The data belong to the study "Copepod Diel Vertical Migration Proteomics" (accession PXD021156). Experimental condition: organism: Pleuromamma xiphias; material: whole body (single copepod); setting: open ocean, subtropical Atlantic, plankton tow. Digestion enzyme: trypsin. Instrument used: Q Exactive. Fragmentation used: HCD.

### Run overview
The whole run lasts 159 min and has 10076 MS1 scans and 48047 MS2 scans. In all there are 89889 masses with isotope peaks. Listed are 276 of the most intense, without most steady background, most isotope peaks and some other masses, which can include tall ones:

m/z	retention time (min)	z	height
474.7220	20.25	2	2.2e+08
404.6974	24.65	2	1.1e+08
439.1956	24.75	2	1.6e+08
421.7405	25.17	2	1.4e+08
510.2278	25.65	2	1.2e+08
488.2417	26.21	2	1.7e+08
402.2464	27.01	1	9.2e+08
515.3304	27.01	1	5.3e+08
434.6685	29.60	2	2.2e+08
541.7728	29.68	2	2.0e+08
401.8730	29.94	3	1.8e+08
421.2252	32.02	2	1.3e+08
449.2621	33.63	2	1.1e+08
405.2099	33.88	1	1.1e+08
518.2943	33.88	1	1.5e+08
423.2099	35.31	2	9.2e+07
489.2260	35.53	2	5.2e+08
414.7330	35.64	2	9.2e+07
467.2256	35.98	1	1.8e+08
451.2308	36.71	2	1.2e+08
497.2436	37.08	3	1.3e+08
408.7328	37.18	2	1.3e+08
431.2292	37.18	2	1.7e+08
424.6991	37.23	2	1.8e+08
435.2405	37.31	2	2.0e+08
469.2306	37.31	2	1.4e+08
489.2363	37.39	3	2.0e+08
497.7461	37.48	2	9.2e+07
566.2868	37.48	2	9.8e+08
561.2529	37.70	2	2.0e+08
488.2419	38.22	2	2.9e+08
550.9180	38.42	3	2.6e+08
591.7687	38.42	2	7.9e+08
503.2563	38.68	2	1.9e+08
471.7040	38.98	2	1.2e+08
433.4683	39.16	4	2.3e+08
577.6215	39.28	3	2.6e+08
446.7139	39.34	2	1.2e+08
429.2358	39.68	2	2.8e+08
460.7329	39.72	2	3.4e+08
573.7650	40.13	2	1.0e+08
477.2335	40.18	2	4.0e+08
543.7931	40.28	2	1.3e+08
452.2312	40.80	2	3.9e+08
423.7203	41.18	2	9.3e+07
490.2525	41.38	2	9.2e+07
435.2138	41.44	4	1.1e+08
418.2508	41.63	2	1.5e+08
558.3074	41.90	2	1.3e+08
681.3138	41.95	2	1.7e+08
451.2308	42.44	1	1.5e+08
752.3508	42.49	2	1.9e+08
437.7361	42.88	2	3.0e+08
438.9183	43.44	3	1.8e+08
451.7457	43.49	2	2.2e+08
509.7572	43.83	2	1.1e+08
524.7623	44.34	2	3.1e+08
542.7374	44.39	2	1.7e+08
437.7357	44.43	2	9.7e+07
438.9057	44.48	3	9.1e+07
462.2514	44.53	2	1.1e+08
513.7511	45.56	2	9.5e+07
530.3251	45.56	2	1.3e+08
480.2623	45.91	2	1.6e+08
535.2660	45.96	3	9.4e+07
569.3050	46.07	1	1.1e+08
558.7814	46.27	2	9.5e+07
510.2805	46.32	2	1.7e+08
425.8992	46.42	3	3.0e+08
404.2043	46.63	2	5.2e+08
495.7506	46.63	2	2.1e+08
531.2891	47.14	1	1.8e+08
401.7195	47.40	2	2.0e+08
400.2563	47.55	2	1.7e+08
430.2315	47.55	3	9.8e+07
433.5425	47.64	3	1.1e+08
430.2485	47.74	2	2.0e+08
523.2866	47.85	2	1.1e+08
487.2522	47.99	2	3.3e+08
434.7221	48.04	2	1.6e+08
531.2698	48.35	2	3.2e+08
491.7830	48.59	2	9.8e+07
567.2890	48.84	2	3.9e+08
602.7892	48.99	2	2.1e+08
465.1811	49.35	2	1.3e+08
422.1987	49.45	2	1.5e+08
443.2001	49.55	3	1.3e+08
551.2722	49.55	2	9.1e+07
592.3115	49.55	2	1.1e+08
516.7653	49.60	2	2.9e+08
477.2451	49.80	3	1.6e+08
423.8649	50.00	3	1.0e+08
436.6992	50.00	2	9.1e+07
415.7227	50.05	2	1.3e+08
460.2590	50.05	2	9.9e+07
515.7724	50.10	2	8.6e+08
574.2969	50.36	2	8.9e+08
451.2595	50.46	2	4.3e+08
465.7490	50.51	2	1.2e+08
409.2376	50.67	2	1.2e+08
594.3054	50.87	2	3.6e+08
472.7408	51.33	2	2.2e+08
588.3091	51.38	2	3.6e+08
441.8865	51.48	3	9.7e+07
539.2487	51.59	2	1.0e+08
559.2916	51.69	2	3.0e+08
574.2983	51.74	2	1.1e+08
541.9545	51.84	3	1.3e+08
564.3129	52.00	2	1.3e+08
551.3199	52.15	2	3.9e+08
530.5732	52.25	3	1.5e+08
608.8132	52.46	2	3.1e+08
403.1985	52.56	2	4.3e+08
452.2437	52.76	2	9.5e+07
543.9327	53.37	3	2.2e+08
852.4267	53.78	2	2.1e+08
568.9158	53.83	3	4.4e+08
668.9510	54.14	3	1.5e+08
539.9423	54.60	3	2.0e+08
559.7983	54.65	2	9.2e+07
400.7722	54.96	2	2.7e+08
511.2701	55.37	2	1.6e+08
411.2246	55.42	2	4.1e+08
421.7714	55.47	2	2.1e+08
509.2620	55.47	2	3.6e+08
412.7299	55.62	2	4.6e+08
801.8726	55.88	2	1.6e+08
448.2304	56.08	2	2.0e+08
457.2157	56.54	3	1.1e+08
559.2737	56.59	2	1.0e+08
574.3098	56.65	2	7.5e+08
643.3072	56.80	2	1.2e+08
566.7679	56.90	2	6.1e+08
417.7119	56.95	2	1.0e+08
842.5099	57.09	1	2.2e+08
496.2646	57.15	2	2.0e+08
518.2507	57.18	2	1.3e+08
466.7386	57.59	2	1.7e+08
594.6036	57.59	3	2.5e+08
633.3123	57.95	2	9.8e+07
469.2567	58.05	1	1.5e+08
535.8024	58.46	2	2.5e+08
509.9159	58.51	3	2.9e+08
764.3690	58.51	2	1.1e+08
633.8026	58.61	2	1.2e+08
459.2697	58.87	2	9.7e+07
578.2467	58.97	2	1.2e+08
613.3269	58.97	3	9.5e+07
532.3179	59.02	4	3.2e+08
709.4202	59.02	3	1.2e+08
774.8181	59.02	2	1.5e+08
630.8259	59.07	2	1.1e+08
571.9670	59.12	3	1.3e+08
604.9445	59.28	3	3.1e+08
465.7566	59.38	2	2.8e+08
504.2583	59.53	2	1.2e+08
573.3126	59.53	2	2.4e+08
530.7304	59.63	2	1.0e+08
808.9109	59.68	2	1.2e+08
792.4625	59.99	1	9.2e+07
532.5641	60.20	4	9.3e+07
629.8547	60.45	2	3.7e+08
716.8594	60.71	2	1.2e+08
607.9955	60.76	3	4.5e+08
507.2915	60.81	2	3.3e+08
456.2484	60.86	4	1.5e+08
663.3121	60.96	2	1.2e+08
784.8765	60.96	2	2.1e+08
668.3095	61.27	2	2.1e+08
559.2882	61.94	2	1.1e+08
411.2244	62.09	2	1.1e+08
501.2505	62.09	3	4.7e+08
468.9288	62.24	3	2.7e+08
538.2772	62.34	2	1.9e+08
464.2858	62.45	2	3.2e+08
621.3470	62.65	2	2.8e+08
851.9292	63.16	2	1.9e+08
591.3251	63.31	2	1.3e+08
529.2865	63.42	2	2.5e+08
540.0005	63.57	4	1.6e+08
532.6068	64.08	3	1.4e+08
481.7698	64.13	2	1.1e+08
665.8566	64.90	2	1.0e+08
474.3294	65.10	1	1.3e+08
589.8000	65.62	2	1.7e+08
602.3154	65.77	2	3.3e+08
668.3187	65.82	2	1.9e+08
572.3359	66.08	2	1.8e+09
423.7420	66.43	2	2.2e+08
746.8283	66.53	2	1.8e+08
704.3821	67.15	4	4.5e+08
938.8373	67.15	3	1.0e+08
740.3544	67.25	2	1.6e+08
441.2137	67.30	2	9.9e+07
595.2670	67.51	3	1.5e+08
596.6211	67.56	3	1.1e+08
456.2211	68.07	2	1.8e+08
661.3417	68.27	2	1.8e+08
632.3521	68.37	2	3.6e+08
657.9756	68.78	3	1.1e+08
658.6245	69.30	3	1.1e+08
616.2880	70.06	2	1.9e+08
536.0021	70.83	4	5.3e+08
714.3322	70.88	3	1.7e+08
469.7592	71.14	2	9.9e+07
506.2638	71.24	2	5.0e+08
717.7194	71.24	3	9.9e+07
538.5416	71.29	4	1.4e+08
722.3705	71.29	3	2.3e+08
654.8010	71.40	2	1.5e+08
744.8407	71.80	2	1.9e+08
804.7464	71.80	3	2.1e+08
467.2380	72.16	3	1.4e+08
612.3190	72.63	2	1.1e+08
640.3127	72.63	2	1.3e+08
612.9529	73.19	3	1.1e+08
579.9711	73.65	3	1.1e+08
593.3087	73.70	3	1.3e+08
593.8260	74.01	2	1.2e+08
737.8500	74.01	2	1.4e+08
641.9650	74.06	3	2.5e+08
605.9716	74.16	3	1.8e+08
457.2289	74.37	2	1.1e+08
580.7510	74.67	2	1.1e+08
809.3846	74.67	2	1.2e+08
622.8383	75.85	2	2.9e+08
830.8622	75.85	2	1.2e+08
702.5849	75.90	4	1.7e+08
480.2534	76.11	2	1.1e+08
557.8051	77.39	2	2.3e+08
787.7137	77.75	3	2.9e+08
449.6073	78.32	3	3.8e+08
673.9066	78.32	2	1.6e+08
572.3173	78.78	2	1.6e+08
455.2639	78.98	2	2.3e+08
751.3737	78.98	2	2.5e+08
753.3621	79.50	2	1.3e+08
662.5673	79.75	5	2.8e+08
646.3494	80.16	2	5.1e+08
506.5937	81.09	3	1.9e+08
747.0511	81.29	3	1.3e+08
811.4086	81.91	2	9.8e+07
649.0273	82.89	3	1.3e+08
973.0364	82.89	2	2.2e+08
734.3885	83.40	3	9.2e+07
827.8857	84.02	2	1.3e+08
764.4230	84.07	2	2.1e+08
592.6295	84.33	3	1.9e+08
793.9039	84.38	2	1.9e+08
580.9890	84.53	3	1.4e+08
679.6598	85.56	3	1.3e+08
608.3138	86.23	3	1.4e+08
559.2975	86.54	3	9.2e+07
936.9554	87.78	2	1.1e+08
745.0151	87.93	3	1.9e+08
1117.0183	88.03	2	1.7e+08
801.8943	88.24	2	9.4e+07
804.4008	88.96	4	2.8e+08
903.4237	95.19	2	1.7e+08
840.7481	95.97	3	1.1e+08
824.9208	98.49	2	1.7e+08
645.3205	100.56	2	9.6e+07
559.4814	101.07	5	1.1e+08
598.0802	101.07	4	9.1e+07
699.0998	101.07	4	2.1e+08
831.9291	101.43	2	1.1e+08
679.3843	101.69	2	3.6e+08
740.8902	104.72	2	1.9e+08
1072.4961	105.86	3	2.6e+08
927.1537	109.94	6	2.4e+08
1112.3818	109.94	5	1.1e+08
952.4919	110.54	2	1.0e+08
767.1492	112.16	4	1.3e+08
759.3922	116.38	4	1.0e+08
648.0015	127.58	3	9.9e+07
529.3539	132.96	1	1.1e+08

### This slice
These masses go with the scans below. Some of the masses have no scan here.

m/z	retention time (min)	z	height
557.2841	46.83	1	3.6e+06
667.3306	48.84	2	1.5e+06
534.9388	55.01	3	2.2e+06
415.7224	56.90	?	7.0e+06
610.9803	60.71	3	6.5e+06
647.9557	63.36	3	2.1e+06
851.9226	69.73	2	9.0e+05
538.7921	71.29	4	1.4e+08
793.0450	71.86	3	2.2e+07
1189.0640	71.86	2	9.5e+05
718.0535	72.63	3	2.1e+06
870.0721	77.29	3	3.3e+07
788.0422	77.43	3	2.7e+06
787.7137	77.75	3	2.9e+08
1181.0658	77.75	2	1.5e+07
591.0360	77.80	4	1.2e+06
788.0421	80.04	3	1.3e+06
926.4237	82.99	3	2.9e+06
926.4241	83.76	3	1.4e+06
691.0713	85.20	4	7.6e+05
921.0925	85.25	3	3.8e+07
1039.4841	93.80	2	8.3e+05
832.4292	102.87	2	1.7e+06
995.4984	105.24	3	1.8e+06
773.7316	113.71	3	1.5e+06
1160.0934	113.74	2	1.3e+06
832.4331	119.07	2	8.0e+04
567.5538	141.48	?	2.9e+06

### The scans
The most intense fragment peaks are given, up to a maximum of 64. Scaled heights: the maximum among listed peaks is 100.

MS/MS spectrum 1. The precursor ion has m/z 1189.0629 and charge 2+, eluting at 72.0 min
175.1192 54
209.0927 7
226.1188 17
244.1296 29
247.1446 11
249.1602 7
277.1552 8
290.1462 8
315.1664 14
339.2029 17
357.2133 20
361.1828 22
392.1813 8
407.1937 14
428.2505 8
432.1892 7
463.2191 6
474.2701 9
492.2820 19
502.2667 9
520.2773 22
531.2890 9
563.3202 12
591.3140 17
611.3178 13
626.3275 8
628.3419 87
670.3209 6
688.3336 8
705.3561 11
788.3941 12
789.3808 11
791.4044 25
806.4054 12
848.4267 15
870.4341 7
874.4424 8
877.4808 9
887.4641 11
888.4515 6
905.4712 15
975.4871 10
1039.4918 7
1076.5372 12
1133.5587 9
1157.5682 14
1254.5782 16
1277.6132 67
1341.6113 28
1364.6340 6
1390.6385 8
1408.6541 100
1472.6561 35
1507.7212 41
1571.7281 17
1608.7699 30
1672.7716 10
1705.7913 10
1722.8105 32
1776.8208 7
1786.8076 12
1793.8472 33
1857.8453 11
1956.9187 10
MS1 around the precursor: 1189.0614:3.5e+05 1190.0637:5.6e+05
Proposed peptides:
* KDLYANTVMSGGTTM[Oxidation]YPGIADR	0.99
Annotation:
* 1408.6541 = y14-64
* 628.3419 = y6
* 1277.6132 = y13-64
* 175.1192 = y1
* 1507.7212 = y15-64
* 1472.6561 = y14
* 1793.8472 = y18-64
* 1722.8105 = y17-64
* 1608.7699 = y16-64
* 244.1296 = b2
* 1341.6113 = y13
* 791.4044 = y7
* 361.1828 = y3
* 520.2773 = b4
* 357.2133 = b3
* 492.2820 = a4
* 339.2029 = b3-18
* 591.3140 = b5
* 226.1188 = b2-18
* 1571.7281 = y15
* 1254.5782 = y12
* 905.4712 = b8
* 315.1664 = internal NTV
* 611.3178 = y6-17
* 563.3202 = a5
* 1786.8076 = y17
* 1076.5372 = y10-64
* 788.3941 = b7-18
* 806.4054 = b7
* 789.3808 = b7-17
* 705.3561 = b6
* 887.4641 = b8-18
* 1857.8453 = y18
* 1956.9187 = y19-64
* 1672.7716 = y16
* 975.4871 = y9-64
* 502.2667 = b4-18
* 1133.5587 = y11-64
* 531.2890 = y5
* 474.2701 = y4
* 877.4808 = a8
* 277.1552 = internal LY
* 290.1462 = y2
* 874.4424 = y8-64
* 392.1813 = internal DLY
* 688.3336 = b6-17
* 249.1602 = internal LY-28
* 1039.4918 = y9
* 888.4515 = b8-17
* 463.2191 = internal DLYA

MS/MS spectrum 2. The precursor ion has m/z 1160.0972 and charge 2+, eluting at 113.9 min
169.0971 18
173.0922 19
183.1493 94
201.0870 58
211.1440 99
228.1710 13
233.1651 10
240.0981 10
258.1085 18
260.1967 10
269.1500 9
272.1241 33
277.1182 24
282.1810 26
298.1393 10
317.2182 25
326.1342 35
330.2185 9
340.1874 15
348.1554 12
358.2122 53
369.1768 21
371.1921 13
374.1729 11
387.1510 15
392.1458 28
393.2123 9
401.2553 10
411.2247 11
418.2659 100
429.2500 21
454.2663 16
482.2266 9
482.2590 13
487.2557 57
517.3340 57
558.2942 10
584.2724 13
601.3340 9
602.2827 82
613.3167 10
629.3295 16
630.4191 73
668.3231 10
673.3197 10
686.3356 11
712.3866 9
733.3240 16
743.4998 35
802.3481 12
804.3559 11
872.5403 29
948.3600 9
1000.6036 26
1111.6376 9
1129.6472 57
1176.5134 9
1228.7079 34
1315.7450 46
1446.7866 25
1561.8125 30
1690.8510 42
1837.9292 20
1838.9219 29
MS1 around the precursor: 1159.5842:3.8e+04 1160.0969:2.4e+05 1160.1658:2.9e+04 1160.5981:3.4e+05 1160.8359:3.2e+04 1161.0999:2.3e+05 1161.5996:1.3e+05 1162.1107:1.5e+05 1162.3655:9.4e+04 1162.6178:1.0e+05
Proposed peptides:
* AEAPEFVEMSVEQEILVTGIK	0.99
Annotation:
* 418.2659 = y4
* 602.2827 = internal PEFVE
* 630.4191 = y6
* 201.0870 = b2
* 517.3340 = y5
* 1129.6472 = y10
* 1315.7450 = y12
* 743.4998 = y7
* 1228.7079 = y11
* 272.1241 = b3
* 872.5403 = y8
* 1000.6036 = y9
* 1446.7866 = y13
* 317.2182 = y3
* 369.1768 = b4
* 173.0922 = a2
* 733.3240 = internal PEFVEM
* 387.1510 = internal EQE
* 371.1921 = internal QEI
* 374.1729 = internal PEF
* 260.1967 = y2
* 298.1393 = internal EAP
* 1111.6376 = y10-18

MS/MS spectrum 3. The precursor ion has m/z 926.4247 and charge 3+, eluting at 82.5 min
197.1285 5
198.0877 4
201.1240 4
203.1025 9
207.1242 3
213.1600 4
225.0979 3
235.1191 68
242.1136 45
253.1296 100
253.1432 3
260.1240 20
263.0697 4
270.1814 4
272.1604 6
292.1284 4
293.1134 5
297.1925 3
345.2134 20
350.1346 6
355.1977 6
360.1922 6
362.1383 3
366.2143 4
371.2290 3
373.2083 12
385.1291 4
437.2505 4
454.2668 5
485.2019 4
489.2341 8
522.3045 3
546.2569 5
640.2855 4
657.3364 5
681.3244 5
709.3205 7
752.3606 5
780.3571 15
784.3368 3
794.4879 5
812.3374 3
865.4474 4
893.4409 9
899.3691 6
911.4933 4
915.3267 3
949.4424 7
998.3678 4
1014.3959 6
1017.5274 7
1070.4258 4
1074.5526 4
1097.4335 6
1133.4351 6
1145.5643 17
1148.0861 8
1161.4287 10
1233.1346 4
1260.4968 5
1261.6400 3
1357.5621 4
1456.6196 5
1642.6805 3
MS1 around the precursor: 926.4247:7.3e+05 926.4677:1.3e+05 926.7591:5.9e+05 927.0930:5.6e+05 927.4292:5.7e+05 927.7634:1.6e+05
Proposed peptides:
* TTGLVC[Carbamidomethyl]DSGDGVSHM[Oxidation]VPVYEGYALPH	0.90
Annotation:
* 253.1296 = y2
* 235.1191 = y2-18
* 242.1136 = b3-18
* 260.1240 = b3
* 345.2134 = a4
* 1145.5643 = y10
* 373.2083 = b4
* 203.1025 = b2
* 489.2341 = internal PVYE
* 709.3205 = internal PVYEGY
* 949.4424 = y8
* 355.1977 = b4-18
* 350.1346 = internal YEG
* 272.1604 = internal TGL
* 360.1922 = internal PVY
* 454.2668 = b5-18
* 197.1285 = internal VP
* 293.1134 = internal YE
* 546.2569 = internal PVYEG
* 657.3364 = y6
* 437.2505 = y4
* 366.2143 = y3
* 213.1600 = internal LV
* 270.1814 = internal GLV
* 292.1284 = internal GYA
* 371.2290 = internal TGLV
* 225.0979 = internal SH

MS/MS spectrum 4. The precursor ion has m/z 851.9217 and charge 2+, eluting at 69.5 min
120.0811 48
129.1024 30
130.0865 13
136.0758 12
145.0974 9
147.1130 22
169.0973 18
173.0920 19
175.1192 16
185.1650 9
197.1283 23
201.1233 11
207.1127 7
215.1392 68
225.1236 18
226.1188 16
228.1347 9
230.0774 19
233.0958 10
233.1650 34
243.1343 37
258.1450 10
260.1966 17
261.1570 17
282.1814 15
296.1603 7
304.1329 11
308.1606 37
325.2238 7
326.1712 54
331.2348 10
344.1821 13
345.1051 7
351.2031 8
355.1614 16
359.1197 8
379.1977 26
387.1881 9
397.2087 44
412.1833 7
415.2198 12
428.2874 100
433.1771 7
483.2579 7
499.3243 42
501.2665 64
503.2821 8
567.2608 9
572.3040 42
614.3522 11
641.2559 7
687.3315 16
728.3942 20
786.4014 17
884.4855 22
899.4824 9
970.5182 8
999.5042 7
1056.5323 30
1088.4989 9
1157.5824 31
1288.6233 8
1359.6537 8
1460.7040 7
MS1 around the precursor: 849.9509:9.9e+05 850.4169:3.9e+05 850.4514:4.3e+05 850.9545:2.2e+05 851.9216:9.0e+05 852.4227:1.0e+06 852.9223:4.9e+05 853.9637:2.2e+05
Proposed peptides:
* EITAMTGDGVNDAPALK	0.99
Annotation:
* 428.2874 = y4
* 215.1392 = a2
* 326.1712 = b3-18
* 397.2087 = b4-18
* 499.3243 = y5
* 243.1343 = b2
* 1157.5824 = y12
* 1056.5323 = y11
* 129.1024 = y1-18
* 884.4855 = y9
* 147.1130 = y1
* 728.3942 = y7
* 173.0920 = internal TA
* 230.0774 = internal ND
* 169.0973 = internal AP
* 225.1236 = b2-18
* 260.1966 = y2
* 355.1614 = internal DAPA
* 282.1814 = internal PAL
* 130.0865 = y1-17
* 344.1821 = b3
* 415.2198 = b4
* 304.1329 = internal TAM
* 614.3522 = y6
* 233.0958 = internal MT
* 331.2348 = y3
* 145.0974 = internal TA-28
* 1359.6537 = y14
* 1288.6233 = y13
* 1460.7040 = y15
* 999.5042 = y10

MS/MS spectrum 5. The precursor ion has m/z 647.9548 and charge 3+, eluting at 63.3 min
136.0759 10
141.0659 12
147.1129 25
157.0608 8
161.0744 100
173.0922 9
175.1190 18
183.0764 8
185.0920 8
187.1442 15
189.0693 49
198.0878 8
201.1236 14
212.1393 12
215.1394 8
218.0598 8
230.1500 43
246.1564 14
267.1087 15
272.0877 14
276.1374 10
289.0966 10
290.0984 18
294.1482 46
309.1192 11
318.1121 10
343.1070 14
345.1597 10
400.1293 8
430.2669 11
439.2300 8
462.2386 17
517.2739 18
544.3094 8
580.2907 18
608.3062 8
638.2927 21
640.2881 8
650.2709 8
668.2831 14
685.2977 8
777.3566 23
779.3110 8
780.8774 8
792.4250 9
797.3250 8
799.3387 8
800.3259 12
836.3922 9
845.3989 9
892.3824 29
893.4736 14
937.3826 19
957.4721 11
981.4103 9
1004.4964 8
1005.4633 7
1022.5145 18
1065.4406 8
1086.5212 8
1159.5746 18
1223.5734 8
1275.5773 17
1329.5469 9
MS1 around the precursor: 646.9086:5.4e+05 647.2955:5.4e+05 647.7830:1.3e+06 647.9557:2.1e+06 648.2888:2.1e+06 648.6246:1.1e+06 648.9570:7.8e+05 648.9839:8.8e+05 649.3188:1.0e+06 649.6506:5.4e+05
Proposed peptides:
* GMEAC[Carbamidomethyl]GIHETTYNSIMK	0.85
Annotation:
* 161.0744 = a2
* 189.0693 = b2
* 147.1129 = y1
* 777.3566 = y13(2+)
* 957.4721 = y8
* 289.0966 = internal AC[Carbamidomethyl]G
* 136.0759 = immonium Y
* 318.1121 = b3
* 1086.5212 = y9
* 1223.5734 = y10

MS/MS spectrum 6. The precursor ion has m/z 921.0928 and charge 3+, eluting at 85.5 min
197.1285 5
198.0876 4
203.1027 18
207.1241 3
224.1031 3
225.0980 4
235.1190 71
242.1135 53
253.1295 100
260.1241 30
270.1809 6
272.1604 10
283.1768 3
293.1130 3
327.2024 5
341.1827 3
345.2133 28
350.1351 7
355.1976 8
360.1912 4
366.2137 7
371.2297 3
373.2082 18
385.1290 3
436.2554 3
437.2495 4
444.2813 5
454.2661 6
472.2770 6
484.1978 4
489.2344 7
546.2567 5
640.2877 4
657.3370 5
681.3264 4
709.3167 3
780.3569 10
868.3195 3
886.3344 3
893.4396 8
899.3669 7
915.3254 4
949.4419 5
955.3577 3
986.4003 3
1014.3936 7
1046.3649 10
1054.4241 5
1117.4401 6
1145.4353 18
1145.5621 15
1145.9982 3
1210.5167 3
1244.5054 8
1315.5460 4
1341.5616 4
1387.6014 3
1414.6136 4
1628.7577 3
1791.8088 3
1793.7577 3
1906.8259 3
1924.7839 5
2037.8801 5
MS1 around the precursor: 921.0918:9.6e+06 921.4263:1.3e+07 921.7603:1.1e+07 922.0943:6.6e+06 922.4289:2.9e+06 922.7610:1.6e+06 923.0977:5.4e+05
Relative to scan 3, this peptide measures about 16.00 Da lighter. Recurring here: scan 3's b3, b4, y2, y3, y4, y6, y8 and y10.
Proposed peptides:
* TTGLVC[Carbamidomethyl]DSGDGVSHMVPVYEGYALPH	0.90
Annotation:
* 253.1295 = y2
* 235.1190 = y2-18
* 242.1135 = b3-18
* 260.1241 = b3
* 345.2133 = a4
* 373.2082 = b4
* 203.1027 = b2
* 1145.5621 = y10
* 272.1604 = internal TGL
* 355.1976 = b4-18
* 350.1351 = internal YEG
* 366.2137 = y3
* 489.2344 = internal PVYE
* 454.2661 = b5-18
* 472.2770 = b5
* 270.1809 = internal GLV
* 197.1285 = internal VP
* 657.3370 = y6
* 949.4419 = y8
* 546.2567 = internal PVYEG
* 444.2813 = a5
* 225.0980 = internal SH
* 437.2495 = y4
* 360.1912 = internal PVY
* 709.3167 = internal PVYEGY
* 293.1130 = internal YE
* 371.2297 = internal TGLV

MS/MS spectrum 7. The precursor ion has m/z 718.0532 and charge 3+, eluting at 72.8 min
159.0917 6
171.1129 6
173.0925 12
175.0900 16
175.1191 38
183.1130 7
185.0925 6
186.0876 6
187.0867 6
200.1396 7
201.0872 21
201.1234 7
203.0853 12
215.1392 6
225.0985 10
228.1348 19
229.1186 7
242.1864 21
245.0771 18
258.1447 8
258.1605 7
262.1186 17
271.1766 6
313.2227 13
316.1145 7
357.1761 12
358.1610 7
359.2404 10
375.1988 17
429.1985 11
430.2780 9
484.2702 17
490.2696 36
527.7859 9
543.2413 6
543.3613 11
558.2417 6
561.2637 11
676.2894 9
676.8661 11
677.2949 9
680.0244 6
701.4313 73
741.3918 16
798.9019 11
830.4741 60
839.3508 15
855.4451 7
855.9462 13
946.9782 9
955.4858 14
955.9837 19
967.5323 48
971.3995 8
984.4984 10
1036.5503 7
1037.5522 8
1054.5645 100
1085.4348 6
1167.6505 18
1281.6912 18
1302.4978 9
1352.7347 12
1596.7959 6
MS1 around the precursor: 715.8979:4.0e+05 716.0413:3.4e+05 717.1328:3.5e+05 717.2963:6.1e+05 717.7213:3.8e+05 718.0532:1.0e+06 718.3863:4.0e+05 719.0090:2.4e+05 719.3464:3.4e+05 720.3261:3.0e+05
Proposed peptides:
* AKLDELEAALHQSKEELAR via the M+1 peak	0.85
Annotation:
* 1054.5645 = b10
* 175.1191 = y1
* 1281.6912 = y11
* 741.3918 = y13(2+)
* 313.2227 = b3
* 1352.7347 = y12
* 676.8661 = y12(2+)
* 359.2404 = y3
* 527.7859 = b10(2+)
* 1037.5522 = b10-17
* 1036.5503 = b10-18
* 358.1610 = internal LDE
* 200.1396 = b2
* 183.1130 = b2-17

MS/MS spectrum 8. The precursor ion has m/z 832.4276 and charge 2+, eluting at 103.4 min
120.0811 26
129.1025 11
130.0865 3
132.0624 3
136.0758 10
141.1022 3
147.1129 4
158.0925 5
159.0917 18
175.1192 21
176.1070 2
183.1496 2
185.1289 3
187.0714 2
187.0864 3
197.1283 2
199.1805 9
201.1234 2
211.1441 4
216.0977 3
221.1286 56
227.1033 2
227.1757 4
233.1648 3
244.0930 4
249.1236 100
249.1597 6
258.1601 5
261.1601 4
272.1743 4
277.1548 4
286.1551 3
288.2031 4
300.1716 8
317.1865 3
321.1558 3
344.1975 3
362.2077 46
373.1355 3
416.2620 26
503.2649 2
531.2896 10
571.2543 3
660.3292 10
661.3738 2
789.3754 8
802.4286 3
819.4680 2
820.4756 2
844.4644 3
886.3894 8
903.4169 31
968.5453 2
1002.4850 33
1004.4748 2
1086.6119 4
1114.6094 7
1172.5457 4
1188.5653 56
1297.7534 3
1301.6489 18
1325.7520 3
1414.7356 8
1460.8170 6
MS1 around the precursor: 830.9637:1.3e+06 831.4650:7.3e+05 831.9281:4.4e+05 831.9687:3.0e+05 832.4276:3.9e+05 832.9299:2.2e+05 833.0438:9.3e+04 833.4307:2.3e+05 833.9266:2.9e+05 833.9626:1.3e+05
Proposed peptides: unknown

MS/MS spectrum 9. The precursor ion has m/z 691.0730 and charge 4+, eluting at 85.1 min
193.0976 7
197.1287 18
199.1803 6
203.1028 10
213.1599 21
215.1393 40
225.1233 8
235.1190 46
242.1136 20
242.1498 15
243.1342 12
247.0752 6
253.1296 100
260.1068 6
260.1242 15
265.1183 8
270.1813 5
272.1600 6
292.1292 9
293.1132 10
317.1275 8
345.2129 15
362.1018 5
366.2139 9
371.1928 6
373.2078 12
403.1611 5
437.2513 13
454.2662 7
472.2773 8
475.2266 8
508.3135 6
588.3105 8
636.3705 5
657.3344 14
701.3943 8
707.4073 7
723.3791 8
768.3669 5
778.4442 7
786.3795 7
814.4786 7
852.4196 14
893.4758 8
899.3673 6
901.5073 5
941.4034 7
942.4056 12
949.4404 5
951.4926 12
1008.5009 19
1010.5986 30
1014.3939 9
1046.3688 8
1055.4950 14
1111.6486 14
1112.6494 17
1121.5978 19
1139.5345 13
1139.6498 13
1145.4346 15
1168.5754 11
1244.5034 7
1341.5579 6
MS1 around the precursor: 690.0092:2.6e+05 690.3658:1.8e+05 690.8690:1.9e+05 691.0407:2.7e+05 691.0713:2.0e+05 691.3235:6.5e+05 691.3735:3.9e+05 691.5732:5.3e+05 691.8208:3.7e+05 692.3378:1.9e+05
Same neutral mass as scan 6, at another charge and at about the same time. The peaks in common include scan 6's b3, b4, b5, y2, y3, y4, y6 and y8.
Proposed peptides:
* TTGLVC[Carbamidomethyl]DSGDGVSHMVPVYEGYALPH	0.90
Annotation:
* 253.1296 = y2
* 235.1190 = y2-18
* 242.1136 = b3-18
* 260.1242 = b3
* 345.2129 = a4
* 657.3344 = y6
* 437.2513 = y4
* 373.2078 = b4
* 203.1028 = b2
* 366.2139 = y3
* 292.1292 = internal GYA
* 475.2266 = y8(2+)
* 472.2773 = b5
* 786.3795 = y7
* 454.2662 = b5-18
* 272.1600 = internal TGL
* 949.4404 = y8
* 270.1813 = internal GLV
* 768.3669 = y7-18

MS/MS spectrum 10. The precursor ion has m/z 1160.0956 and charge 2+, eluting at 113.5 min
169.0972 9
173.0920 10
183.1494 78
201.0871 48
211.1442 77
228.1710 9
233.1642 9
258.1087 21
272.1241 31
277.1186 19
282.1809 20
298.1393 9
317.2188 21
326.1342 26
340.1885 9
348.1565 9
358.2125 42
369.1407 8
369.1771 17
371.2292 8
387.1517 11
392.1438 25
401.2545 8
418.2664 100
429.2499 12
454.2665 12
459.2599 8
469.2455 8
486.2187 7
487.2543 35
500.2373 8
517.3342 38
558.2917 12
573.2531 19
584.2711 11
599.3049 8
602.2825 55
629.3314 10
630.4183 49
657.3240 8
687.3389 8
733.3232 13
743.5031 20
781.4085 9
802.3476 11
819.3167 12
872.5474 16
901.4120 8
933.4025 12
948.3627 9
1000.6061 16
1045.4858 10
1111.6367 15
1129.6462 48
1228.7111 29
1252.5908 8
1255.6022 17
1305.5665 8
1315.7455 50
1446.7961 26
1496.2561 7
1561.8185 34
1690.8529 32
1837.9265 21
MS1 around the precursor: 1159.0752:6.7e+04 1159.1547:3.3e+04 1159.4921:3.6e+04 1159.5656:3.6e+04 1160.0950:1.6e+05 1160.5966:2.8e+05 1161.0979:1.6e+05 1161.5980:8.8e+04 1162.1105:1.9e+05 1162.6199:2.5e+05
The same precursor as scan 2 and at about the same time. Recurring here: that scan's y6, y7, y8, y9, y10, y11, y12 and y13.
Proposed peptides:
* AEAPEFVEMSVEQEILVTGIK	0.99
Annotation:
* 418.2664 = y4
* 602.2825 = internal PEFVE
* 1315.7455 = y12
* 630.4183 = y6
* 1129.6462 = y10
* 201.0871 = b2
* 517.3342 = y5
* 272.1241 = b3
* 1228.7111 = y11
* 1446.7961 = y13
* 317.2188 = y3
* 743.5031 = y7
* 369.1771 = b4
* 872.5474 = y8
* 1000.6061 = y9
* 1111.6367 = y10-18
* 733.3232 = internal PEFVEM
* 387.1517 = internal EQE
* 173.0920 = a2
* 298.1393 = internal EAP
* 500.2373 = internal EQEI
* 369.1407 = internal EQE-18
* 371.2292 = internal LVTG
* 486.2187 = internal VEQE

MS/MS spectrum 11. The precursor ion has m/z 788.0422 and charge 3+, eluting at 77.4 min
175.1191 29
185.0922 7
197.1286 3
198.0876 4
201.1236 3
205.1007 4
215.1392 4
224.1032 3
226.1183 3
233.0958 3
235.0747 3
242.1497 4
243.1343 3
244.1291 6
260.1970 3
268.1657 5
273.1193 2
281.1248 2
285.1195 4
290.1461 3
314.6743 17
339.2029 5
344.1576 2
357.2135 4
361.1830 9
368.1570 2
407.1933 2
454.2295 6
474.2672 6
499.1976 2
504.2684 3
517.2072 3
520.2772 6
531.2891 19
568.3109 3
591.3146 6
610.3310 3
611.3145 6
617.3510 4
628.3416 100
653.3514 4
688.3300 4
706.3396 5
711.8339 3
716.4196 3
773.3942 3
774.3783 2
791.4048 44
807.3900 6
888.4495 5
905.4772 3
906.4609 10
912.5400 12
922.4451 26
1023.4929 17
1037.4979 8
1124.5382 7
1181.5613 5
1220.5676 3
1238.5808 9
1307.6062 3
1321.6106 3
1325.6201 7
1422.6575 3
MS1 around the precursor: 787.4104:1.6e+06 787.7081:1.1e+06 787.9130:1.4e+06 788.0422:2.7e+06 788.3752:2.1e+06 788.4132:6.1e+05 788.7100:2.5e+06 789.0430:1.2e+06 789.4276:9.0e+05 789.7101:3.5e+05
Relative to scan 1, this peptide measures about 15.01 Da lighter. Shared peaks include that scan's b5, y1, y2, y3, y4, y5, y6 and y7.
Proposed peptides:
* KDLYAN[Deamidated]TVMSGGTTMYPGIADR	0.99
Annotation:
* 628.3416 = y6
* 791.4048 = y7
* 175.1191 = y1
* 922.4451 = y8
* 531.2891 = y5
* 1023.4929 = y9
* 314.6743 = y6(2+)
* 906.4609 = b8
* 1238.5808 = b12
* 361.1830 = y3
* 1037.4979 = b9
* 1124.5382 = b10
* 1325.6201 = y13
* 591.3146 = b5
* 807.3900 = b7
* 244.1291 = b2
* 611.3145 = y6-17
* 474.2672 = y4
* 454.2295 = internal PGIAD
* 520.2772 = b4
* 339.2029 = b3-18
* 1181.5613 = b11
* 706.3396 = b6
* 268.1657 = internal PGI
* 888.4495 = b8-18
* 357.2135 = b3
* 242.1497 = internal GIA
* 205.1007 = internal TM-28
* 688.3300 = b6-18
* 1307.6062 = y13-18
* 1422.6575 = b14-18
* 773.3942 = y7-18
* 233.0958 = internal TM
* 1321.6106 = b13-18
* 226.1183 = b2-18
* 711.8339 = b14-18(2+)
* 290.1461 = y2
* 610.3310 = y6-18
* 1220.5676 = b12-18
* 201.1236 = internal TV
* 273.1193 = y2-17
* 774.3783 = y7-17
* 344.1576 = y3-17

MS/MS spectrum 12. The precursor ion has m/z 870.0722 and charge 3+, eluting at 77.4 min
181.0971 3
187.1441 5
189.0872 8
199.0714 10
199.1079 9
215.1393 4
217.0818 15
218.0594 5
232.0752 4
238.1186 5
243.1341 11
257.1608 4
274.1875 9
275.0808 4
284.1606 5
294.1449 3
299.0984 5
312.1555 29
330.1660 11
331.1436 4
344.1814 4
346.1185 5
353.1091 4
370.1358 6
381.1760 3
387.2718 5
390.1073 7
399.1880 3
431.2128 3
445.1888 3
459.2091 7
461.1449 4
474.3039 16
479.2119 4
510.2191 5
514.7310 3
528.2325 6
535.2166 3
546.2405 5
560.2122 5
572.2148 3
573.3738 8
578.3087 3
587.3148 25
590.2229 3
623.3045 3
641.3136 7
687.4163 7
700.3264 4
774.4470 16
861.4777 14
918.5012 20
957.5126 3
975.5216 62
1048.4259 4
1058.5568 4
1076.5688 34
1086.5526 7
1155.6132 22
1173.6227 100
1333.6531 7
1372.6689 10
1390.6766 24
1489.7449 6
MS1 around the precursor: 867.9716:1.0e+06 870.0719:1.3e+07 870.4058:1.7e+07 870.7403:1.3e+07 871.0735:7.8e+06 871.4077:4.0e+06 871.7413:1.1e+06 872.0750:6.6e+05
Proposed peptides:
* DTLESIDNC[Carbamidomethyl]AVGC[Carbamidomethyl]PTGGSSNVSIVR	0.99
Annotation:
* 1173.6227 = y12
* 975.5216 = y10
* 1076.5688 = y11
* 312.1555 = b3-18
* 587.3148 = y12(2+)
* 1390.6766 = y14
* 1155.6132 = y12-18
* 918.5012 = y9
* 474.3039 = y4
* 774.4470 = y7
* 217.0818 = b2
* 861.4777 = y8
* 243.1341 = internal LE
* 330.1660 = b3
* 1372.6689 = y14-18
* 199.0714 = b2-18
* 274.1875 = y2
* 199.1079 = internal PT
* 573.3738 = y5
* 189.0872 = a2
* 1333.6531 = y13
* 459.2091 = b4
* 687.4163 = y6
* 641.3136 = b6-18
* 390.1073 = internal DNC[Carbamidomethyl]
* 528.2325 = b5-18
* 1489.7449 = y15
* 546.2405 = b5
* 218.0594 = internal GC[Carbamidomethyl]
* 387.2718 = y3
* 346.1185 = internal NC[Carbamidomethyl]A
* 187.1441 = internal TL-28
* 461.1449 = internal DNC[Carbamidomethyl]A
* 215.1393 = internal TL
* 344.1814 = internal TLE
* 275.0808 = internal NC[Carbamidomethyl]
* 1048.4259 = b9
* 331.1436 = internal C[Carbamidomethyl]AV
* 232.0752 = internal C[Carbamidomethyl]A
* 1058.5568 = y11-18
* 257.1608 = y2-17
* 578.3087 = y12-18(2+)
* 431.2128 = a4
* 181.0971 = internal PT-18
* 957.5126 = y10-18
* 445.1888 = internal NC[Carbamidomethyl]AV

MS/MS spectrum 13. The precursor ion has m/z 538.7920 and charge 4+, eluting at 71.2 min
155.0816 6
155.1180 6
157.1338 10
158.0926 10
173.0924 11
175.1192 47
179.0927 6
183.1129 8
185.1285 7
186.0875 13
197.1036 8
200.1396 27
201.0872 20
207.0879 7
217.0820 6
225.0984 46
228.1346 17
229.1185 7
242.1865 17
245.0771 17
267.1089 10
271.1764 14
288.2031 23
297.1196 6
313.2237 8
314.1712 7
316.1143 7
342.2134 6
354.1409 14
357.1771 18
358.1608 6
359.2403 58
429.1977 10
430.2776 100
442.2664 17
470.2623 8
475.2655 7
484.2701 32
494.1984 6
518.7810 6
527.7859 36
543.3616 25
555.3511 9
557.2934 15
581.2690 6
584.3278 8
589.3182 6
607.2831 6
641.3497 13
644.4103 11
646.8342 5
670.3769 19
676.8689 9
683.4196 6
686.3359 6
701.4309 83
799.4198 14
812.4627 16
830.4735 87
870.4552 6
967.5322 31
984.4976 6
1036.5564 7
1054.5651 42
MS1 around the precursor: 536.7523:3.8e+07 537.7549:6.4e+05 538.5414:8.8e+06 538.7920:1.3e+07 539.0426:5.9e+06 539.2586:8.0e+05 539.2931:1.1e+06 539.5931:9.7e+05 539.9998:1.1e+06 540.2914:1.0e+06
Proposed peptides:
* AKLDELEAALHQSKEELAR via the M+1 peak	0.98
Annotation:
* 359.2403 = y3
* 175.1192 = y1
* 200.1396 = b2
* 670.3769 = b6
* 557.2934 = b5
* 799.4198 = b7
* 641.3497 = y11(2+)
* 158.0926 = y1-17
* 676.8689 = y12(2+)
* 313.2237 = b3
* 183.1129 = b2-17
* 314.1712 = internal LEA
* 870.4552 = b8
* 358.1608 = internal LDE
* 342.2134 = y3-17

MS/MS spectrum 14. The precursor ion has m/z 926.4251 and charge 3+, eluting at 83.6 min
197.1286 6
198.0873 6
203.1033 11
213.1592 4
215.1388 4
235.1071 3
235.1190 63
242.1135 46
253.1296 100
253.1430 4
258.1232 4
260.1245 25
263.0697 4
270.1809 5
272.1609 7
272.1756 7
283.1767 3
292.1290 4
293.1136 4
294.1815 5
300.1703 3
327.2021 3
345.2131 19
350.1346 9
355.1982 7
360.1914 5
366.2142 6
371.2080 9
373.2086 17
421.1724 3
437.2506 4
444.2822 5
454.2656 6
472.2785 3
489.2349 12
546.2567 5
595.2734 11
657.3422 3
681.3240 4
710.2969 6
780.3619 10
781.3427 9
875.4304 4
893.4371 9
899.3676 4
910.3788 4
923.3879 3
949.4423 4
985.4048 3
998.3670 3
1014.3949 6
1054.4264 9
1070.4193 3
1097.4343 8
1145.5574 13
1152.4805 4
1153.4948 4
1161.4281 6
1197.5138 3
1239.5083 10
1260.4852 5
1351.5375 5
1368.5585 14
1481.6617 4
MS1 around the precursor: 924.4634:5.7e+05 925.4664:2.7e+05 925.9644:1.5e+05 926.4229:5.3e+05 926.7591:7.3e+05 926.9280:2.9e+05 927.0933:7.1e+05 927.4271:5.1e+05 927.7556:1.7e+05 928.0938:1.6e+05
The same precursor as scan 3. Shared peaks include scan 3's b3, b4, y2, y3, y4, y6, y8 and y10.
Proposed peptides:
* TTGLVC[Carbamidomethyl]DSGDGVSHM[Oxidation]VPVYEGYALPH	0.90
Annotation:
* 253.1296 = y2
* 235.1190 = y2-18
* 242.1135 = b3-18
* 260.1245 = b3
* 345.2131 = a4
* 373.2086 = b4
* 1145.5574 = y10
* 489.2349 = internal PVYE
* 203.1033 = b2
* 350.1346 = internal YEG
* 355.1982 = b4-18
* 272.1609 = internal TGL
* 197.1286 = internal VP
* 366.2142 = y3
* 454.2656 = b5-18
* 270.1809 = internal GLV
* 444.2822 = a5
* 546.2567 = internal PVYEG
* 360.1914 = internal PVY
* 1153.4948 = y21(2+)
* 437.2506 = y4
* 292.1290 = internal GYA
* 949.4423 = y8
* 213.1592 = internal LV
* 293.1136 = internal YE
* 1197.5138 = b23-18(2+)
* 235.1071 = internal YA
* 472.2785 = b5
* 421.1724 = internal EGYA
* 657.3422 = y6

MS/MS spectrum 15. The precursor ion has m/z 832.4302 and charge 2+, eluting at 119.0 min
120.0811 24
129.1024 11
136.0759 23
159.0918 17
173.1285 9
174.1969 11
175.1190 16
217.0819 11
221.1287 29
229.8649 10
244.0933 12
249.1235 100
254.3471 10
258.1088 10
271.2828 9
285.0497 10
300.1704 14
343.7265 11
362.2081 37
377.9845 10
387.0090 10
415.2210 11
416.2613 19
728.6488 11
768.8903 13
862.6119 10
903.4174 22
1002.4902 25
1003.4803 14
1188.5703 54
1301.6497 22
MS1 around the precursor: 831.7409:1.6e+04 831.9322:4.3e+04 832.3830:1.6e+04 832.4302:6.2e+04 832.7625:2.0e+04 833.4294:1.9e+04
Proposed peptides:
* TFLNKGYYSNLQSK via the M+1 peak	0.70
Annotation:
* 249.1235 = b2
* 1188.5703 = b10
* 362.2081 = b3
* 221.1287 = a2
* 1002.4902 = y8
* 120.0811 = immonium F
* 136.0759 = immonium Y
* 1301.6497 = b11
* 129.1024 = y1-18

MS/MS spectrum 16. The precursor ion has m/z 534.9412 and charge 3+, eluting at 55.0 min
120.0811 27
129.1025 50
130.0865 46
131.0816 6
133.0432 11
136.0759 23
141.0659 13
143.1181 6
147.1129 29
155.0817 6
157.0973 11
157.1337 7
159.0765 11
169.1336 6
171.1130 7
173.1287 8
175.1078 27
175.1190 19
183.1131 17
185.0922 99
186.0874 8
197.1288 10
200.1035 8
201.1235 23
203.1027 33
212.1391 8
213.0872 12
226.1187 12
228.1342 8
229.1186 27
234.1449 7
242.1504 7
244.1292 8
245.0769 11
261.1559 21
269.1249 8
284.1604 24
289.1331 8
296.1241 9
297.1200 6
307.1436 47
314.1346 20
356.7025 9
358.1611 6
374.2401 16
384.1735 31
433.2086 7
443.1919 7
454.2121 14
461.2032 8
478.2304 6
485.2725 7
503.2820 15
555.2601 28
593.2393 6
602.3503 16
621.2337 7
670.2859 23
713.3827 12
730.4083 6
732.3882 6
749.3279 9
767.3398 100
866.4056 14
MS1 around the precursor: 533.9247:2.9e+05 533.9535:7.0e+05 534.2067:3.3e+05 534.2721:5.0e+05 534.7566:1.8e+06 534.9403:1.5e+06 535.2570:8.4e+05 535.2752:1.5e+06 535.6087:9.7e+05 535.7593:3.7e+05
Proposed peptides:
* LDEAGGATAAQ[Deamidated]IEINK via the M+1 peak	0.75
Annotation:
* 129.1025 = y1-18
* 130.0865 = y1-17
* 147.1129 = y1
* 229.1186 = b2
* 201.1235 = a2
* 261.1559 = y2
* 374.2401 = y3
* 503.2820 = y4
* 244.1292 = y2-17
* 485.2725 = y4-18
* 131.0816 = y2(2+)
* 358.1611 = b3

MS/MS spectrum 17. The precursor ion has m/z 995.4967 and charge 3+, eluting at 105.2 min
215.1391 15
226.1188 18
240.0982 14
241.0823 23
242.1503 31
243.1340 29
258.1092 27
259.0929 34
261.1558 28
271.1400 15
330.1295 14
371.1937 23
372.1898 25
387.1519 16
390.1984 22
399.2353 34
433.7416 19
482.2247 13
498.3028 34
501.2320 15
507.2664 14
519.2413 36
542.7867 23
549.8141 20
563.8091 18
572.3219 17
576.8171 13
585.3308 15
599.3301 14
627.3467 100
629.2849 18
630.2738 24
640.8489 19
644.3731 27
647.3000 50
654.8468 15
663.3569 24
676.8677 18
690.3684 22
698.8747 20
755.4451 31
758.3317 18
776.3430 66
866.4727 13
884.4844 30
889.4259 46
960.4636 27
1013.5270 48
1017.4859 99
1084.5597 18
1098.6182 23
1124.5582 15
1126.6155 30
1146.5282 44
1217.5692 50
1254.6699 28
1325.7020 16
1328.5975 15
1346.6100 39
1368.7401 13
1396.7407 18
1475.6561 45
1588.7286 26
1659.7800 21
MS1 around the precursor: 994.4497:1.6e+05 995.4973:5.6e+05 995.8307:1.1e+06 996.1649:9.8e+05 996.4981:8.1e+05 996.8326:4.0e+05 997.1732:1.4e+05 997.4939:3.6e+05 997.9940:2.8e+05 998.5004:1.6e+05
Proposed peptides:
* RLEAEKDELQAALE[Methyl]E[Methyl]AEAALEQEENK	0.10
* RLEAEKDELQAALE[Methyl]EAE[Methyl]AALEQEENK	0.10
* RLEAEKDELQAALEE[Methyl]AE[Methyl]AALEQEENK	0.10
Localization is not certain.
Annotation (top candidate):
* 776.3430 = y6
* 647.3000 = y5
* 889.4259 = y7
* 519.2413 = y4
* 399.2353 = b3
* 261.1558 = y2
* 960.4636 = y8
* 372.1898 = y3-18
* 630.2738 = y5-17
* 542.7867 = b9(2+)
* 371.1937 = internal ELQ
* 390.1984 = y3
* 758.3317 = y6-18
* 1084.5597 = b9
* 629.2849 = y5-18
* 387.1519 = internal EQE
* 501.2320 = y4-18
* 271.1400 = internal QAA
* 330.1295 = internal EAE

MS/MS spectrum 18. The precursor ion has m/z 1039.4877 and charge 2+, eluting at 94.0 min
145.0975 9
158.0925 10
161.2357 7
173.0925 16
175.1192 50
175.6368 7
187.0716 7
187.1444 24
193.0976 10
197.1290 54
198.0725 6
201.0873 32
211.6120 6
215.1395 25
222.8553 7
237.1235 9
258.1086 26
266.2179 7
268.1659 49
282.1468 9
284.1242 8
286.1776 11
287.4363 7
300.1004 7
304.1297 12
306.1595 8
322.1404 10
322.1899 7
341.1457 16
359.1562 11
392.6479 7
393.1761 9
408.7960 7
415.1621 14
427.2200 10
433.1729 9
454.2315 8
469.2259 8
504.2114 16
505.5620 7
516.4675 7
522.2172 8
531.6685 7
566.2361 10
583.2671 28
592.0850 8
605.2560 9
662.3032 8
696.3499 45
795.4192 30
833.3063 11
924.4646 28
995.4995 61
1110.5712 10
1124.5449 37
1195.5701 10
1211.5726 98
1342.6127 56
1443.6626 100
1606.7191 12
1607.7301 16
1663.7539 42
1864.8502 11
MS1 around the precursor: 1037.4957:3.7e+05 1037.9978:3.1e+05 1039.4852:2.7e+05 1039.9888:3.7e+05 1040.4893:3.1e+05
Proposed peptides:
* ITAEGYVMSEAEVINYMR via the M+2 peak	0.90
Annotation:
* 1211.5726 = y10
* 995.4995 = y8
* 1342.6127 = y11
* 197.1290 = b2-18
* 175.1192 = y1
* 268.1659 = b3-18
* 696.3499 = y5
* 1124.5449 = y9
* 201.0873 = internal AE
* 795.4192 = y6
* 924.4646 = y7
* 583.2671 = y4
* 258.1086 = internal AEG
* 215.1395 = b2
* 187.1444 = a2
* 173.0925 = internal TA
* 359.1562 = internal TAEG
* 286.1776 = b3
* 158.0925 = y1-17
* 566.2361 = y4-17
* 145.0975 = internal TA-28
* 306.1595 = y2
* 454.2315 = b5-18
* 469.2259 = y3
* 187.0716 = internal EG

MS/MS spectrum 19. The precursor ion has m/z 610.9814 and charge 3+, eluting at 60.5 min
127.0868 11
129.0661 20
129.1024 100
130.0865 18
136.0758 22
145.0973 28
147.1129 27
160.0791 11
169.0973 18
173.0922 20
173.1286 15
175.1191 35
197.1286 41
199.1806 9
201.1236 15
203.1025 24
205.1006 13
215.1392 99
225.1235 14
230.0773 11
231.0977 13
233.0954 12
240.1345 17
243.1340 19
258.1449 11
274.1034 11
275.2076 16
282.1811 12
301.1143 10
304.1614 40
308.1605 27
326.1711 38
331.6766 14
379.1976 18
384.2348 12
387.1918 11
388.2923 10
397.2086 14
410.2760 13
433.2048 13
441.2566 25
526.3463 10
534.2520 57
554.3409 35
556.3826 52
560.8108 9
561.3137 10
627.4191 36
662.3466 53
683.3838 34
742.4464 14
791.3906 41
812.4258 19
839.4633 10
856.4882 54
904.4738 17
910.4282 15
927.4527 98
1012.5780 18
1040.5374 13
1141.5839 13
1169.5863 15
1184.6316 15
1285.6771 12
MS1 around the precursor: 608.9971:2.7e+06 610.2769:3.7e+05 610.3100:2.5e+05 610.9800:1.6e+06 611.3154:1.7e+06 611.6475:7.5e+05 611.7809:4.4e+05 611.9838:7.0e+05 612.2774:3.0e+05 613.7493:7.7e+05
Relative to scan 4, the neutral mass is about 128.09 Da heavier. Recurring here: that scan's b2 and y1. Moved by the same mass: scan 4's y2 to 388.2923 (y3 here), y4 to 556.3826 (y5 here), y5 to 627.4191 (y6 here), y6 to 742.4464 (y7 here), y7 to 856.4882 (y8 here).
Proposed peptides:
* EITAMTGDGVNDAPALKK	0.99
Annotation:
* 129.1024 = y1-18
* 215.1392 = a2
* 856.4882 = y8
* 556.3826 = y5
* 326.1711 = b3-18
* 627.4191 = y6
* 147.1129 = y1
* 243.1340 = b2
* 1012.5780 = y10
* 130.0865 = y1-17
* 240.1345 = internal APA
* 275.2076 = y2
* 1184.6316 = y12
* 225.1235 = b2-18
* 397.2086 = b4-18
* 742.4464 = y7
* 410.2760 = internal PALK
* 1285.6771 = y13
* 282.1811 = internal PAL
* 230.0773 = internal GDG
* 274.1034 = internal TGD
* 388.2923 = y3
* 839.4633 = y8-17
* 301.1143 = internal NDA

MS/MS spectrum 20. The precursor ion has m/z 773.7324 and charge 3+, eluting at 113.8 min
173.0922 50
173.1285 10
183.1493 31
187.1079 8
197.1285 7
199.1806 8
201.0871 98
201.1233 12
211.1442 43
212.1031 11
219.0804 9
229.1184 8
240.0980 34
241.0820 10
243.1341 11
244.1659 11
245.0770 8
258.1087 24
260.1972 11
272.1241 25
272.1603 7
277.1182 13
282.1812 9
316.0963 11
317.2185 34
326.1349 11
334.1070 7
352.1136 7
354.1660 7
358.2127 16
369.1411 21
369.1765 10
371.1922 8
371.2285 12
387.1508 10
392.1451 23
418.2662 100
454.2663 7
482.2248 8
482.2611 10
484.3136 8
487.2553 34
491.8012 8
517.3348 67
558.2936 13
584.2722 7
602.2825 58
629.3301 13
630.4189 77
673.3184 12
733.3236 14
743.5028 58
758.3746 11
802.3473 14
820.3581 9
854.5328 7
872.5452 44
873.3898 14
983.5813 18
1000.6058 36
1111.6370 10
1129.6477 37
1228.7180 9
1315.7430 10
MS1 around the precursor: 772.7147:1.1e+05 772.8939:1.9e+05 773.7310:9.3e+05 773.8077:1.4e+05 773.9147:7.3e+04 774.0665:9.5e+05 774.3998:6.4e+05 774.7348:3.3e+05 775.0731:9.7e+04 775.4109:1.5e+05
Same neutral mass as scan 10, at another charge and at about the same time. Recurring here: scan 10's y5, y6, y7, y8, y9, y10, y11 and y12.
Proposed peptides:
* AEAPEFVEMSVEQEILVTGIK	0.99
Annotation:
* 418.2662 = y4
* 201.0871 = b2
* 630.4189 = y6
* 517.3348 = y5
* 602.2825 = internal PEFVE
* 743.5028 = y7
* 173.0922 = a2
* 872.5452 = y8
* 1129.6477 = y10
* 1000.6058 = y9
* 317.2185 = y3
* 240.0980 = internal EQ-18
* 272.1241 = b3
* 258.1087 = internal EQ
* 369.1411 = internal EQE-18
* 983.5813 = y9-17
* 733.3236 = internal PEFVEM
* 277.1182 = internal EF
* 201.1233 = y4-17(2+)
* 371.2285 = internal LVTG
* 243.1341 = internal EI
* 260.1972 = y2
* 1111.6370 = y10-18
* 369.1765 = b4
* 387.1508 = internal EQE
* 1315.7430 = y12
* 1228.7180 = y11
* 219.0804 = internal MS
* 229.1184 = internal VE
* 371.1922 = internal QEI
* 187.1079 = internal SV
* 491.8012 = y9-18(2+)
* 272.1603 = internal TGI
* 854.5328 = y8-18

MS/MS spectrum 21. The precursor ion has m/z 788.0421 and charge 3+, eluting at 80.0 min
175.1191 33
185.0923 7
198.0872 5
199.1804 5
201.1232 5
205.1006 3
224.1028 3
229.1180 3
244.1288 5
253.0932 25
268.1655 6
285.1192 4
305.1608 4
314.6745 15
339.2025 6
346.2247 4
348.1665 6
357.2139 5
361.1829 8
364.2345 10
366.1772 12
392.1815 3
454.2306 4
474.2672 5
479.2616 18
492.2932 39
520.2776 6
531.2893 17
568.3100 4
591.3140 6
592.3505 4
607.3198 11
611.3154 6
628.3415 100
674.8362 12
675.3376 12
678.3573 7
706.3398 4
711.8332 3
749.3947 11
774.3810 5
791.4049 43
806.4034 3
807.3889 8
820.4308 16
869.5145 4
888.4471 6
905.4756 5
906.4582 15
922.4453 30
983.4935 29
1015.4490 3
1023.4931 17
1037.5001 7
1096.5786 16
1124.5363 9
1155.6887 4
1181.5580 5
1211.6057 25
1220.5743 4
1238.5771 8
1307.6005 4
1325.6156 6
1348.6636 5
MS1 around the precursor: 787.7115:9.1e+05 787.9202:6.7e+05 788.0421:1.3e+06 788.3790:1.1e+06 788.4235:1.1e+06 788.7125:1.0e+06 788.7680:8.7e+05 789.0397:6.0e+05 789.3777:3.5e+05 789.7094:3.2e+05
The same precursor as scan 11, but 3 min later. Recurring here: that scan's y4, y5, y6, y6(2+), y7, y8, y9 and y13.
Proposed peptides:
* KDLYAN[Deamidated]TVMSGGTTMYPGIADR	0.99
Annotation:
* 628.3415 = y6
* 791.4049 = y7
* 175.1191 = y1
* 922.4453 = y8
* 1023.4931 = y9
* 531.2893 = y5
* 314.6745 = y6(2+)
* 906.4582 = b8
* 1124.5363 = b10
* 1238.5771 = b12
* 361.1829 = y3
* 807.3889 = b7
* 1037.5001 = b9
* 591.3140 = b5
* 611.3154 = y6-17
* 888.4471 = b8-18
* 1325.6156 = y13
* 520.2776 = b4
* 339.2025 = b3-18
* 268.1655 = internal PGI
* 474.2672 = y4
* 774.3810 = y7-17
* 201.1232 = internal TV
* 244.1288 = b2
* 357.2139 = b3
* 1181.5580 = b11
* 1307.6005 = y13-18
* 706.3398 = b6
* 454.2306 = internal PGIAD
* 229.1180 = internal DL
* 711.8332 = b14-18(2+)
* 392.1815 = internal DLY

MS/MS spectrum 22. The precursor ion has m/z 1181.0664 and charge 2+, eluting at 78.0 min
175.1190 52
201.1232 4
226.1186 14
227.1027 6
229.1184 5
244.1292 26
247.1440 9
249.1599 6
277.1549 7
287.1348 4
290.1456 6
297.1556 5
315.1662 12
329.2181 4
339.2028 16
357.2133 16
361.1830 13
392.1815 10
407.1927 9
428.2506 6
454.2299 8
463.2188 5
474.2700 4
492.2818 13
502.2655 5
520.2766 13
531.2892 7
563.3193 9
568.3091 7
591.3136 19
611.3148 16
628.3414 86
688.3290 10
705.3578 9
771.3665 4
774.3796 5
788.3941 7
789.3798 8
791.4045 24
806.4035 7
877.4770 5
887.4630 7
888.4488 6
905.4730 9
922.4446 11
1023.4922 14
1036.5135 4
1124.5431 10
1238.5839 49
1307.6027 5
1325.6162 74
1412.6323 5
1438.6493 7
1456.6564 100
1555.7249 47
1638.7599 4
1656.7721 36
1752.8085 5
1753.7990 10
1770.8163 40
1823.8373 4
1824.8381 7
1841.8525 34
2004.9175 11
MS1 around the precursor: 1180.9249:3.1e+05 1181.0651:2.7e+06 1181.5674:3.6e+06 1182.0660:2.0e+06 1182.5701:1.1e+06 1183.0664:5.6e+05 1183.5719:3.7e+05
Compared with scan 21, the neutral mass is about 0.99 Da lighter. Shared peaks include scan 21's y3, y4, y5, y6, y7, y8, y9 and y13. Moved by the same mass: that scan's b6 to 705.3578, b7 to 806.4035, b8 to 905.4730, b9 to 1036.5135.
Proposed peptides:
* KDLYANTVMSGGTTMYPGIADR	0.99
Annotation:
* 1456.6564 = y14
* 628.3414 = y6
* 1325.6162 = y13
* 175.1190 = y1
* 1238.5839 = y12
* 1555.7249 = y15
* 1770.8163 = y17
* 1656.7721 = y16
* 1841.8525 = y18
* 244.1292 = b2
* 791.4045 = y7
* 591.3136 = b5
* 611.3148 = y6-17
* 357.2133 = b3
* 339.2028 = b3-18
* 1023.4922 = y9
* 226.1186 = b2-18
* 361.1830 = y3
* 492.2818 = a4
* 520.2766 = b4
* 315.1662 = internal NTV
* 2004.9175 = y19
* 922.4446 = y8
* 1124.5431 = y10
* 688.3290 = b6-17
* 392.1815 = internal DLY
* 1753.7990 = y17-17
* 563.3193 = a5
* 905.4730 = b8
* 705.3578 = b6
* 454.2299 = internal PGIAD
* 789.3798 = b7-17
* 277.1549 = internal LY
* 531.2892 = y5
* 806.4035 = b7
* 887.4630 = b8-18
* 1824.8381 = y18-17
* 1438.6493 = y14-18
* 788.3941 = b7-18
* 290.1456 = y2
* 888.4488 = b8-17
* 227.1027 = b2-17
* 249.1599 = internal LY-28
* 1752.8085 = y17-18
* 229.1184 = internal DL
* 774.3796 = y7-17
* 463.2188 = internal DLYA
* 297.1556 = internal NTV-18
* 877.4770 = a8
* 1307.6027 = y13-18
* 502.2655 = b4-18
* 1036.5135 = b9
* 329.2181 = a3
* 474.2700 = y4
* 287.1348 = internal ANT
* 1823.8373 = y18-18
* 1638.7599 = y16-18
* 201.1232 = internal TV

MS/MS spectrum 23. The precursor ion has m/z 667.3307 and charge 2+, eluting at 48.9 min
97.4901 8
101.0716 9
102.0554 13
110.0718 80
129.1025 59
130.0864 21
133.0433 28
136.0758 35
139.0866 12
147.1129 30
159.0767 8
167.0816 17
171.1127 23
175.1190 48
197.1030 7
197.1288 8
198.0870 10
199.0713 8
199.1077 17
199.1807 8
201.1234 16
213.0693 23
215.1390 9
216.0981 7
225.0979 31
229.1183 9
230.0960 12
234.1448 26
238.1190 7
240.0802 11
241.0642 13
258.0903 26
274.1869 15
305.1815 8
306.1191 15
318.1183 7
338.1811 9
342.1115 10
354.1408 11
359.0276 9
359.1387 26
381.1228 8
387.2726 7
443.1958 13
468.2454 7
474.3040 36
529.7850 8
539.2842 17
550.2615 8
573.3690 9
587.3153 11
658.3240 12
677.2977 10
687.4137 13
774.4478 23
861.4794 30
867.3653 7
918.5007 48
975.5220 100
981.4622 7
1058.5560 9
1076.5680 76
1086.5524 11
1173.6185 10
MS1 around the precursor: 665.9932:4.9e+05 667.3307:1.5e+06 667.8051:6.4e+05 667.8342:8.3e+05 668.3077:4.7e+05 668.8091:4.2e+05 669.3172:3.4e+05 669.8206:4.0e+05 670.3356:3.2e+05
Relative to scan 12, this peptide measures about 1274.55 Da lighter. The peaks in common include scan 12's y6, y7, y8, y9, y10, y11, y12 and y12(2+).
Proposed peptides:
* C[Carbamidomethyl]PTGGSSNVSIVR	0.99
Annotation:
* 975.5220 = y10
* 1076.5680 = y11
* 175.1190 = y1
* 918.5007 = y9
* 474.3040 = y4
* 861.4794 = y8
* 133.0433 = a1
* 258.0903 = b2
* 359.1387 = b3
* 774.4478 = y7
* 171.1127 = internal PT-28
* 199.1077 = internal PT
* 201.1234 = internal SI
* 274.1869 = y2
* 687.4137 = y6
* 658.3240 = precursor-18(2+)
* 230.0960 = a2
* 240.0802 = b2-18
* 587.3153 = y12(2+)
* 1173.6185 = y12
* 198.0870 = internal TGG-18
* 1058.5560 = y11-18
* 573.3690 = y5
* 529.7850 = y11-18(2+)
* 159.0767 = internal TG
* 216.0981 = internal TGG
* 387.2726 = y3

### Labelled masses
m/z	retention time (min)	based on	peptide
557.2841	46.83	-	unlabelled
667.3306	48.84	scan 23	C[Carbamidomethyl]PTGGSSNVSIVR
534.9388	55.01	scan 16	LDEAGGATAAQ[Deamidated]IEINK via the M+1 peak (uncertain)
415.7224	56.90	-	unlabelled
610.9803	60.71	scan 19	EITAMTGDGVNDAPALKK
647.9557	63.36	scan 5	GMEAC[Carbamidomethyl]GIHETTYNSIMK
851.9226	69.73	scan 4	EITAMTGDGVNDAPALK
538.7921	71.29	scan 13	AKLDELEAALHQSKEELAR via the M+1 peak
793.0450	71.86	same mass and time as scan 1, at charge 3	KDLYANTVMSGGTTM[Oxidation]YPGIADR
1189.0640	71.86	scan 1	KDLYANTVMSGGTTM[Oxidation]YPGIADR
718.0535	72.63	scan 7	AKLDELEAALHQSKEELAR via the M+1 peak
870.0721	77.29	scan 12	DTLESIDNC[Carbamidomethyl]AVGC[Carbamidomethyl]PTGGSSNVSIVR
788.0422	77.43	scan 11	KDLYAN[Deamidated]TVMSGGTTMYPGIADR
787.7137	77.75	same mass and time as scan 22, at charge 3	KDLYANTVMSGGTTMYPGIADR
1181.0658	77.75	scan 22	KDLYANTVMSGGTTMYPGIADR
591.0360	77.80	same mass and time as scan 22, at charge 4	KDLYANTVMSGGTTMYPGIADR
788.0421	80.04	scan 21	KDLYAN[Deamidated]TVMSGGTTMYPGIADR
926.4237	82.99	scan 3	TTGLVC[Carbamidomethyl]DSGDGVSHM[Oxidation]VPVYEGYALPH
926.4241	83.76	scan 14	TTGLVC[Carbamidomethyl]DSGDGVSHM[Oxidation]VPVYEGYALPH
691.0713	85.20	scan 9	TTGLVC[Carbamidomethyl]DSGDGVSHMVPVYEGYALPH
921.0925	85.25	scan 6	TTGLVC[Carbamidomethyl]DSGDGVSHMVPVYEGYALPH
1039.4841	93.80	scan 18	ITAEGYVMSEAEVINYMR via the M+2 peak
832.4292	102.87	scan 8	unlabelled
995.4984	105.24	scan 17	RLEAEKDELQAALE[Methyl]E[Methyl]AEAALEQEENK (only a guess)
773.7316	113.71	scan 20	AEAPEFVEMSVEQEILVTGIK
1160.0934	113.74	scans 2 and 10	AEAPEFVEMSVEQEILVTGIK
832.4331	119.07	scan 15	TFLNKGYYSNLQSK via the M+1 peak (uncertain)
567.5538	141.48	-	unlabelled